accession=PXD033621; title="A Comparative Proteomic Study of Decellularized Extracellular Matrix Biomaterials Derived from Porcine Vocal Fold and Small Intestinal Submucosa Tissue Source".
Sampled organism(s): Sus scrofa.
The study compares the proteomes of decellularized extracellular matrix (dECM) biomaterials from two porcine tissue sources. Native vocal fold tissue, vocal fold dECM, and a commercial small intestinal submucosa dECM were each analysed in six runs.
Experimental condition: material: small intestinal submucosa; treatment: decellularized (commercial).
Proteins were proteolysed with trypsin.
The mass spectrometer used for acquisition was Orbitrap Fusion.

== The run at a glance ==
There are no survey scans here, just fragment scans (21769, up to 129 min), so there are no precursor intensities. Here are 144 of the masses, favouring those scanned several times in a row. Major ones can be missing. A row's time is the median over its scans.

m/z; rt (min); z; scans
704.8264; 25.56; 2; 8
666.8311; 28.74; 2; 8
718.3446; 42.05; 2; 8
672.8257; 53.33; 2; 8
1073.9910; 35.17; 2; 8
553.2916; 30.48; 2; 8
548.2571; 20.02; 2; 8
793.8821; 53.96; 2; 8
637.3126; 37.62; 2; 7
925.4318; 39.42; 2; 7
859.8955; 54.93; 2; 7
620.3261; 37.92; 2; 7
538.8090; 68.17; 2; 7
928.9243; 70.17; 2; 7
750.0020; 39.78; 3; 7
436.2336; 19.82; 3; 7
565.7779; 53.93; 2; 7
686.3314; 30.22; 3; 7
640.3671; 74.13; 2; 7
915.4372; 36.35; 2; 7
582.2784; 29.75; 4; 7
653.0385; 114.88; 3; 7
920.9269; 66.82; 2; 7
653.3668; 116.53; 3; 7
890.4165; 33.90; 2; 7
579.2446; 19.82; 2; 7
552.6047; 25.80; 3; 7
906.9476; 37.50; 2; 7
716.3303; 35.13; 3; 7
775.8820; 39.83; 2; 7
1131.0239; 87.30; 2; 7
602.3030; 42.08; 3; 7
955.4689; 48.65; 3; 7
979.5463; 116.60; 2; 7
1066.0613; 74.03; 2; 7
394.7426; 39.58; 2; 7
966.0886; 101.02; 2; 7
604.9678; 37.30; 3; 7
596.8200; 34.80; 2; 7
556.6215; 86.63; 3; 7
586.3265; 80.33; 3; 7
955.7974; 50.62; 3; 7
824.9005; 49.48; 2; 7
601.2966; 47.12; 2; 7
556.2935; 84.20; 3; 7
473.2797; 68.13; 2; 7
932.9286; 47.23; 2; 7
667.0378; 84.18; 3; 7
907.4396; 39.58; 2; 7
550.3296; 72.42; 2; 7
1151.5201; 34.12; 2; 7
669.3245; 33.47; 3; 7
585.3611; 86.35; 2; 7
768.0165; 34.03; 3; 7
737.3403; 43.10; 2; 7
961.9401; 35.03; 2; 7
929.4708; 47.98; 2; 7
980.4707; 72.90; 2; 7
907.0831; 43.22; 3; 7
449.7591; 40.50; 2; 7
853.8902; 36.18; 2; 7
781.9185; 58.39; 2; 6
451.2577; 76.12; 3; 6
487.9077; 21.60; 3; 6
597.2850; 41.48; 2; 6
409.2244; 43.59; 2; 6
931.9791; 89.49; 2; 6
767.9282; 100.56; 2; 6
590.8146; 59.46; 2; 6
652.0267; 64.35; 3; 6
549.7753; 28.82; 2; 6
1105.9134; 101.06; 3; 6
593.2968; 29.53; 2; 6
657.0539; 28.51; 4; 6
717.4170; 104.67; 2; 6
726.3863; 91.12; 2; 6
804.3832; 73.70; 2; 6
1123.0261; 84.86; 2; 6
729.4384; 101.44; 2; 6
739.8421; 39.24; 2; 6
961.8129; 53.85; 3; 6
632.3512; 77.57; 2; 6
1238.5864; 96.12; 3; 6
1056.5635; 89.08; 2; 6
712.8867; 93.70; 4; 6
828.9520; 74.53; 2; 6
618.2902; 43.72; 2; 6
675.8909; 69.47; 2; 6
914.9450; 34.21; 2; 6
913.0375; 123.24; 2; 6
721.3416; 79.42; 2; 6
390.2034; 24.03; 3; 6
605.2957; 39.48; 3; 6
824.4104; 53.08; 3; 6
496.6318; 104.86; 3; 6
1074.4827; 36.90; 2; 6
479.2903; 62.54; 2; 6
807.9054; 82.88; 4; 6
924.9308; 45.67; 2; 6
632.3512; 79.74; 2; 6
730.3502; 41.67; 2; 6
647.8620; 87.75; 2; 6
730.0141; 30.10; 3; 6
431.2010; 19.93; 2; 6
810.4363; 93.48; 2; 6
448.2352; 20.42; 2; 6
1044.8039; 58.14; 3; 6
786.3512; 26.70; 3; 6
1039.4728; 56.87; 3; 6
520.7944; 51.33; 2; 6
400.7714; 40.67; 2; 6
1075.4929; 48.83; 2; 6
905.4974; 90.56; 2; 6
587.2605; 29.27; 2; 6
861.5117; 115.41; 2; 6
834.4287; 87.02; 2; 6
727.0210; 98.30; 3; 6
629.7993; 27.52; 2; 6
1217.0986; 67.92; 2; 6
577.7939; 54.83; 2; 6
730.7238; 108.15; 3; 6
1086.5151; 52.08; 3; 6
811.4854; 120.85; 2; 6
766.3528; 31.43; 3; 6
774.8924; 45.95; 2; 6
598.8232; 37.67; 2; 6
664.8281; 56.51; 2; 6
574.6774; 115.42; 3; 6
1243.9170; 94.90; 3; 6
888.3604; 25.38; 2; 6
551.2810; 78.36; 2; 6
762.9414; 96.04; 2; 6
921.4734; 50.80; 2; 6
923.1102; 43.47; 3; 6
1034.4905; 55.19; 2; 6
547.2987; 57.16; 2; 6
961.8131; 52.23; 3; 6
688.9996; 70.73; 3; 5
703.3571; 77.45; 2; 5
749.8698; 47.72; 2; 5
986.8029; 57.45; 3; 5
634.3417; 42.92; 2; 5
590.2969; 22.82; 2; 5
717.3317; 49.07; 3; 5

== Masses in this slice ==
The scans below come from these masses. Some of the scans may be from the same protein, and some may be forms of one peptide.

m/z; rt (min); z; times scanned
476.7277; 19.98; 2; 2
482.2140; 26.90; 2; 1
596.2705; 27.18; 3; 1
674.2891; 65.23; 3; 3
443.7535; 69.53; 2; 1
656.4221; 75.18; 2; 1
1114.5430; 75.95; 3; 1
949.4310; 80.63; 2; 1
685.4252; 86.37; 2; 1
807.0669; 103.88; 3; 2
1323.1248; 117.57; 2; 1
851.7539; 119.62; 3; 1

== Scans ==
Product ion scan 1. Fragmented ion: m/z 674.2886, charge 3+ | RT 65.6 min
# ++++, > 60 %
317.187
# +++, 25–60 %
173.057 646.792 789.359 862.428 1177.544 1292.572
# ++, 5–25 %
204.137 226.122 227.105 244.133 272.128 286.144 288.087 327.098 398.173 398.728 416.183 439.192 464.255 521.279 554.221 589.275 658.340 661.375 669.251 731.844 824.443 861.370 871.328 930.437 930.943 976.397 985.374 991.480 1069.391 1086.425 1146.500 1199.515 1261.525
Interpreted peaks: 204.14 is y2 +GK, 317.19 is y3 +P[Oxidation], 464.26 is y4 +F, 521.28 is y5 +G, 658.34 is y6 +H, 862.43 is y8 +GF, 991.48 is y9 +E, 1177.54 is y11 +GE, 589.28 is y11(2+), 1292.57 is y12 +D, 646.79 is y12(2+), 731.84 is y14(2+) +GL, 789.36 is y15(2+) +D, 173.06 is b2 +GD, 288.09 is b3 +D, 327.10 is b4-H2O, 272.13 is int(DGV), 286.14 is int(DGL)
Proposed peptide: GDDGVDGLDGEEGFHGFP[Oxidation]GK [highly likely]
Protein: Collagen alpha-5(VI) chain (COL6A5, A0A8D1H7U8)

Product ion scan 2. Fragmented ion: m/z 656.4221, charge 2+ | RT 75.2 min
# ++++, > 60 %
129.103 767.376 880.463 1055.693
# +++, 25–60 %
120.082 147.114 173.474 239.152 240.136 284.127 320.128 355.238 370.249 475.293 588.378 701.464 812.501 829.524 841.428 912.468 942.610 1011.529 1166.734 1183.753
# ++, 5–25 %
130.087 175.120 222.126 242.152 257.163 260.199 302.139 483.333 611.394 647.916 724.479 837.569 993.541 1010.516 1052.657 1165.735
Interpreted peaks: 147.11 is y1 +K, 260.20 is y2 +I, 475.29 is y4 +SQ, 588.38 is y5 +L, 701.46 is y6 +L, 829.52 is y7 +Q, 942.61 is y8 +L, 1055.69 is y9 +L, 1183.75 is y10 +Q, 257.16 is b2 +KQ, 370.25 is b3 +L, 483.33 is b4 +L, 611.39 is b5 +Q, 724.48 is b6 +L, 837.57 is b7 +L, 1052.66 is b9 +SQ, 1165.74 is b10 +I, 129.10 is y1-H2O, 130.09 is y1-NH3, 812.50 is y7-NH3, 1166.73 is y10-NH3, 239.15 is b2-H2O, 240.14 is b2-NH3, 647.92 is prec-NH3(2+), 242.15 is int(QL), 355.24 is int(QLL)
Proposed peptide: KQLLQLLSQIK [almost certain]
Protein: Collagen alpha-5(VI) chain (COL6A5, A0A8D1H7U8)

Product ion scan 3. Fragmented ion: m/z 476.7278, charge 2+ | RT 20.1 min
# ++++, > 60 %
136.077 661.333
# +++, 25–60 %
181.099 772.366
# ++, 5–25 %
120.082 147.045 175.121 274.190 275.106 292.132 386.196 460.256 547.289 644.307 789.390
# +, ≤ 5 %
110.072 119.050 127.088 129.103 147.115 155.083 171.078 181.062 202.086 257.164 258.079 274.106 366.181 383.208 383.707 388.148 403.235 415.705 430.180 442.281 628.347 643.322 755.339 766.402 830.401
Interpreted peaks: 175.12 is y1 +R, 274.19 is y2 +V, 403.24 is y3 +E, 460.26 is y4 +G, 547.29 is y5 +S, 661.33 is y6 +N, 789.39 is y7 +Q, 292.13 is b2 +YQ, 257.16 is y2-NH3, 643.32 is y6-H2O, 644.31 is y6-NH3, 772.37 is y7-NH3, 386.20 is y7-H2O(2+), 275.11 is b2-NH3, 202.09 is int(NS), 274.11 is int(SGE), 388.15 is int(NSGE), 136.08 is immonium Y
Proposed peptide: YQNSGEVR [almost certain]
Protein: Collagen alpha-5(VI) chain (COL6A5, A0A8D1H7U8)

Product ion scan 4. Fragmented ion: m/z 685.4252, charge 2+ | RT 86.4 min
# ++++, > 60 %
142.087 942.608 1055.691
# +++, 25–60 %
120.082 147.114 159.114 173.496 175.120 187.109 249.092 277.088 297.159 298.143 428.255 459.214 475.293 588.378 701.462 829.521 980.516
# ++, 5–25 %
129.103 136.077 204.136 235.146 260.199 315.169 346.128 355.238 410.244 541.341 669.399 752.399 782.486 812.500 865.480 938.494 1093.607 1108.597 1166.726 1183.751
Relative to scan 2, this peptide measures about 58.01 Da heavier. Recurring here: scan 2's y2, y4, y5, y6, y7, y8, y9 and y10. Shifted by that mass: scan 2's b2 to 315.17, b3 to 428.26, b4 to 541.34, b5 to 669.40, b6 to 782.49.
Interpreted peaks: 147.11 is y1 +K, 260.20 is y2 +I, 475.29 is y4 +SQ, 588.38 is y5 +L, 701.46 is y6 +L, 829.52 is y7 +Q, 942.61 is y8 +L, 1055.69 is y9 +L, 1183.75 is y10 +Q, 315.17 is b2 +K[Carboxymethyl]Q, 428.26 is b3 +L, 541.34 is b4 +L, 669.40 is b5 +Q, 782.49 is b6 +L, 129.10 is y1-H2O, 812.50 is y7-NH3, 1166.73 is y10-NH3, 297.16 is b2-H2O, 298.14 is b2-NH3, 410.24 is b3-H2O, 159.11 is a1, 355.24 is int(QLL)
Proposed peptide: K[Carboxymethyl]QLLQLLSQIK [more likely than not]
Protein: Collagen alpha-5(VI) chain (COL6A5, A0A8D1H7U8), if the peptide is right

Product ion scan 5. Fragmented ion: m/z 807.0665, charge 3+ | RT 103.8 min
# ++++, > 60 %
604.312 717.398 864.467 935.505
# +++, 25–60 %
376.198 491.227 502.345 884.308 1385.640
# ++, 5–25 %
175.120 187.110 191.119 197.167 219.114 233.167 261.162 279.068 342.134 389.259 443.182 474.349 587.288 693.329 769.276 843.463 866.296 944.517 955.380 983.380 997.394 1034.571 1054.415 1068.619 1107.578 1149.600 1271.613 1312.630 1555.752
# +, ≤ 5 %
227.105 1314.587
Interpreted peaks: 175.12 is y1 +R, 376.20 is y3 +NS, 491.23 is y4 +D, 604.31 is y5 +L, 717.40 is y6 +L, 864.47 is y7 +F, 935.51 is y8 +A, 1034.57 is y9 +V, 1149.60 is y10 +D, 1312.63 is y11 +M[Dioxidation], 389.26 is b3 +KIF, 502.35 is b4 +L, 843.46 is b7 +PED, 944.52 is b8 +T, 1107.58 is b9 +Y, 1385.64 is b11 +M[Dioxidation]D, 693.33 is b11(2+), 1555.75 is b13 +VA, 587.29 is y5-NH3, 474.35 is a4, 191.12 is int(AF-CO), 219.11 is int(AF), 227.11 is int(PE), 233.17 is int(IF-CO), 261.16 is int(IF), 279.07 is int(M[Dioxidation]D), 342.13 is int(PED), 443.18 is int(PEDT), 769.28 is int(PEDTYM[Dioxidation])
Proposed peptide: KIFLPEDTYM[Dioxidation]DVAFLLDNSR [highly likely]
Protein: Collagen alpha-5(VI) chain (COL6A5, A0A8D1H7U8)

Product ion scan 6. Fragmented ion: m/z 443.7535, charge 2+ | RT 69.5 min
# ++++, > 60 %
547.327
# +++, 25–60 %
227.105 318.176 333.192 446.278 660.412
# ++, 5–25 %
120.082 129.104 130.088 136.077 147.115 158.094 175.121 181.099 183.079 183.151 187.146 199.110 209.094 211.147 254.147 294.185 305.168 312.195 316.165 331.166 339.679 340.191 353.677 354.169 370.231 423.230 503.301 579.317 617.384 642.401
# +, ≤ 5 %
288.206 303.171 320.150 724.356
Interpreted peaks: 175.12 is y1 +R, 333.19 is y3 +GT, 446.28 is y4 +I, 547.33 is y5 +T, 660.41 is y6 +L, 227.11 is b2 +[Formyl]-TP, 340.19 is b3 +L, 158.09 is y1-NH3, 316.17 is y3-NH3, 642.40 is y6-H2O, 370.23 is y7-H2O(2+), 209.09 is b2-H2O, 423.23 is b4-H2O, 199.11 is a2, 312.20 is a3, 183.15 is int(PL-CO), 211.15 is int(PL)
Proposed peptide: [Formyl]-TPLTIGTR [more likely than not]; T[Formyl]PLTIGTR [less likely]
Localization is not certain.
Protein: Collagen alpha-5(VI) chain (COL6A5, A0A8D1H7U8)

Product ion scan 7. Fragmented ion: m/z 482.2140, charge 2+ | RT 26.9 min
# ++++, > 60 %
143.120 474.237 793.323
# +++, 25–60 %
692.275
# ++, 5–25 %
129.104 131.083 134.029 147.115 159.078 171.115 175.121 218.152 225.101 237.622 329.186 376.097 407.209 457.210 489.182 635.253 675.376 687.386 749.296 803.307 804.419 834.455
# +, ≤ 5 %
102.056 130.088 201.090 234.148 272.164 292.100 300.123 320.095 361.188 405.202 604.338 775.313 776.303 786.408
Interpreted peaks: 175.12 is y1 +R, 361.19 is y3 +GE, 474.24 is y4 +P[Oxidation], 237.62 is y4(2+), 635.25 is y5 +C[Carboxymethyl], 692.28 is y6 +G, 793.32 is y7 +T, 171.12 is b2 +GI, 272.16 is b3 +T, 329.19 is b4 +G, 457.21 is y4-NH3, 775.31 is y7-H2O, 776.30 is y7-NH3, 143.12 is a2, 131.08 is int(TG-CO), 159.08 is int(TG), 300.12 is int(P[Oxidation]GE), 320.10 is int(TGC[Carboxymethyl]), 102.06 is immonium E
Proposed peptide: GITGC[Carboxymethyl]P[Oxidation]GER [highly likely]
Protein: Collagen alpha-5(VI) chain (COL6A5, A0A8D1H7U8)

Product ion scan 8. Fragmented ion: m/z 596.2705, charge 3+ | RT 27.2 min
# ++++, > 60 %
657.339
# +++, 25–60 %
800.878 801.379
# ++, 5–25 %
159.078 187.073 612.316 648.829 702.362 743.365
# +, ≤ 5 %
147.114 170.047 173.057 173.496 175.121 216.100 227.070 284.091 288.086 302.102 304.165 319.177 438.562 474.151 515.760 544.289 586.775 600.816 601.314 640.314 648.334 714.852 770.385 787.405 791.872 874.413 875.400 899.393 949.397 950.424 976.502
Interpreted peaks: 175.12 is y1 +R, 319.18 is y3 +GS, 544.29 is y5 +PQ, 601.31 is y6 +G, 702.36 is y7 +T, 874.41 is y9 +GD, 515.76 is y10(2+) +R, 600.82 is y12(2+) +GI, 657.34 is y13(2+) +P[Oxidation], 714.85 is y14(2+) +D, 743.37 is y15(2+) +G, 800.88 is y16(2+) +D, 187.07 is b2 +GE, 302.10 is b3 +D, 474.15 is b5 +GD, 648.33 is y13-H2O(2+), 648.83 is y13-NH3(2+), 791.87 is y16-H2O(2+), 284.09 is b3-H2O, 159.08 is a2, 173.06 is int(DG), 288.09 is int(DGD), 612.32 is int(P[Oxidation]GIRGD), 801.38 is y16(2+) isotope
Proposed peptide: GEDGDP[Oxidation]GIRGDTGPQGSR [highly likely]
Protein: Collagen alpha-5(VI) chain (COL6A5, A0A8D1H7U8)

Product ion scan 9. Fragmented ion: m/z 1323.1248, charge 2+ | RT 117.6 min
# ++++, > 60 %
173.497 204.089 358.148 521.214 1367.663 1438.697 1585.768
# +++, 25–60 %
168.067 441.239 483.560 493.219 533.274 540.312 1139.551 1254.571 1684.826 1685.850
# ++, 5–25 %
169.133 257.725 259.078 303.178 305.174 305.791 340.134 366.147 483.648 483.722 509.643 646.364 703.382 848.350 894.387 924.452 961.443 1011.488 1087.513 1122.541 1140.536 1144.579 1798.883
Interpreted peaks: 303.18 is y2 +QR, 533.27 is y4 +TE, 646.36 is y5 +I, 924.45 is y7 +YD, 1011.49 is y8 +S, 1139.55 is y9 +Q, 1254.57 is y10 +D, 1367.66 is y11 +L, 1438.70 is y12 +A, 1585.77 is y13 +F, 1684.83 is y14 +V, 1144.58 is y19(2+), 259.08 is b2 +C[Carboxymethyl]P, 358.15 is b3 +V, 521.21 is b4 +Y, 848.35 is b7 +PTE, 961.44 is b8 +L, 340.13 is b3-H2O, 493.22 is a4, 441.24 is int(PTEL), 540.31 is int(PTELV)
Proposed peptide: C[Carboxymethyl]PVYPTELVFALDQSYDITEQR [almost certain]
Protein: Collagen alpha-5(VI) chain (COL6A5, A0A8D1H7U8)

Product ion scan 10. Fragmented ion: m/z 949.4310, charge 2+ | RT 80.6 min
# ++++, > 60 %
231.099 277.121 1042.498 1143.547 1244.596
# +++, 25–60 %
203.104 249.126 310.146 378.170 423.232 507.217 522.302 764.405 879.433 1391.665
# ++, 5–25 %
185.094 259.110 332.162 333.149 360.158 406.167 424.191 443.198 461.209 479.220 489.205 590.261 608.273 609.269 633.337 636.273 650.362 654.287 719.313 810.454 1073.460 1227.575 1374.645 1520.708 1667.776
Interpreted peaks: 310.15 is y2 +M[Dioxidation]K, 423.23 is y3 +L, 522.30 is y4 +V, 650.36 is y5 +Q, 764.41 is y6 +N, 879.43 is y7 +D, 1042.50 is y8 +Y, 1143.55 is y9 +T, 1244.60 is y10 +T, 1391.67 is y11 +F, 1520.71 is y12 +E, 1667.78 is y13 +F, 231.10 is b2 +TE, 378.17 is b3 +F, 507.22 is b4 +E, 654.29 is b5 +F, 633.34 is y5-NH3, 1227.58 is y10-NH3, 1374.65 is y11-NH3, 360.16 is b3-H2O, 489.21 is b4-H2O, 636.27 is b5-H2O, 203.10 is a2, 479.22 is a4, 249.13 is int(FT), 259.11 is int(EF-H2O), 277.12 is int(EF), 406.17 is int(EFE), 424.19 is int(FEF)
Proposed peptide: TEFEFTTYDNQVLM[Dioxidation]K [highly likely]
Protein: Collagen alpha-5(VI) chain (COL6A5, A0A8D1H7U8)

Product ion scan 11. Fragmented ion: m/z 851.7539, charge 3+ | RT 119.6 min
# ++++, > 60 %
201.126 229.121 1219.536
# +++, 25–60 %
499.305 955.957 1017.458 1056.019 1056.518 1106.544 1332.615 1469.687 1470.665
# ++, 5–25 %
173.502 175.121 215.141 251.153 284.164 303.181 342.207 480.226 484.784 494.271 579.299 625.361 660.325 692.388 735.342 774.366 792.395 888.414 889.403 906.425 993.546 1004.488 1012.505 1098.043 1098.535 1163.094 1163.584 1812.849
Interpreted peaks: 175.12 is y1 +R, 303.18 is y3 +GA, 499.31 is y5 +PV, 660.33 is y6 +C[Carboxymethyl], 774.37 is y7 +N, 888.41 is y8 +N, 1017.46 is y9 +E, 1219.54 is y10 +W[Oxidation], 1332.62 is y11 +I, 1469.69 is y12 +H, 735.34 is y12(2+), 906.43 is y15(2+) +NDL, 955.96 is y16(2+) +V, 1012.51 is y17(2+) +I, 1056.02 is y18(2+) +S, 1106.54 is y19(2+) +T, 1163.09 is y20(2+) +I, 229.12 is b2 +DI, 342.21 is b3 +I, 1098.04 is y19-NH3(2+), 625.36 is b6-H2O, 201.13 is a2, 215.14 is int(IT), 251.15 is int(LH), 480.23 is int(NDLH), 1056.52 is y18(2+) isotope, 1098.54 is y19-NH3(2+) isotope
Proposed peptide: DIITSIVNDLHIW[Oxidation]ENNC[Carboxymethyl]PVGAR [highly likely]
Protein: Collagen alpha-5(VI) chain (COL6A5, A0A8D1H7U8)

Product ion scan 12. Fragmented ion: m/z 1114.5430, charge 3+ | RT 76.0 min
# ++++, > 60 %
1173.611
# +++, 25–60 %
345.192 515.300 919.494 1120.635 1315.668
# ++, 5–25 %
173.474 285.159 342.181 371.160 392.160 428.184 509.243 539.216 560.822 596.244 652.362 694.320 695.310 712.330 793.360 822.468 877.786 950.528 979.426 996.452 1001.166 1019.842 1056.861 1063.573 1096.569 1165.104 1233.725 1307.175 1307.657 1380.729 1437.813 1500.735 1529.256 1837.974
Interpreted peaks: 345.19 is y3 +P[Oxidation]GR, 515.30 is y5 +GL, 652.36 is y6 +H, 822.47 is y8 +GL, 950.53 is y9 +Q, 1120.64 is y11 +GL, 560.82 is y11(2+), 1233.73 is y12 +I, 1437.81 is y14 +GF, 1837.97 is y18, 919.49 is y18(2+), 1096.57 is y22(2+), 1173.61 is y24(2+) +PG, 1315.67 is y27(2+) +P[Oxidation]GN, 1500.74 is y31(2+), 1529.26 is y32(2+) +G, 1019.84 is y32(3+), 285.16 is b3 +GVQ, 342.18 is b4 +G, 712.33 is b8, 996.45 is b11 +P[Oxidation]GN, 1165.10 is y24-NH3(2+), 509.24 is b6-NH3, 694.32 is b8-H2O, 695.31 is b8-NH3, 979.43 is b11-NH3, 371.16 is int(PSGE)
Proposed peptide: GVQGPSGEP[Oxidation]GNPGPEGAP[Oxidation]GTEGFIGLQGLHGLP[Oxidation]GR [about even]
Protein: Collagen alpha-5(VI) chain (COL6A5, A0A8D1H7U8), if the peptide is right

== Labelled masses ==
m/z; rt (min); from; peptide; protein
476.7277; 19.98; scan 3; YQNSGEVR; COL6A5
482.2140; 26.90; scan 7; GITGC[Carboxymethyl]P[Oxidation]GER; COL6A5
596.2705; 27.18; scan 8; GEDGDP[Oxidation]GIRGDTGPQGSR; COL6A5
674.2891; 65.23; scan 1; GDDGVDGLDGEEGFHGFP[Oxidation]GK; COL6A5
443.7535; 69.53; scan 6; [Formyl]-TPLTIGTR (site uncertain); COL6A5
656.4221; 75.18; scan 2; KQLLQLLSQIK; COL6A5
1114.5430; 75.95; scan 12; GVQGPSGEP[Oxidation]GNPGPEGAP[Oxidation]GTEGFIGLQGLHGLP[Oxidation]GR (only a guess); COL6A5, if the peptide is right
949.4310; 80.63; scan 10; TEFEFTTYDNQVLM[Dioxidation]K; COL6A5
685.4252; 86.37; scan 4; K[Carboxymethyl]QLLQLLSQIK (uncertain); COL6A5, if the peptide is right
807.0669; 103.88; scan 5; KIFLPEDTYM[Dioxidation]DVAFLLDNSR; COL6A5
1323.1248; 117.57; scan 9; C[Carboxymethyl]PVYPTELVFALDQSYDITEQR; COL6A5
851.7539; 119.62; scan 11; DIITSIVNDLHIW[Oxidation]ENNC[Carboxymethyl]PVGAR; COL6A5

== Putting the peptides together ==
- Scans 1, 2, 3, 5, 6, 7, 8, 9, 10 and 11: 10 peptides of Collagen alpha-5(VI) chain (COL6A5, A0A8D1H7U8). These scans cover residues 1354-1361, 1415-1441, 1457-1476, 1745-1766, 1772-1793, 1816-1834, 1947-1966 and 2020-2034 of its 2593 residues. Scans 4 and 12 may belong here too.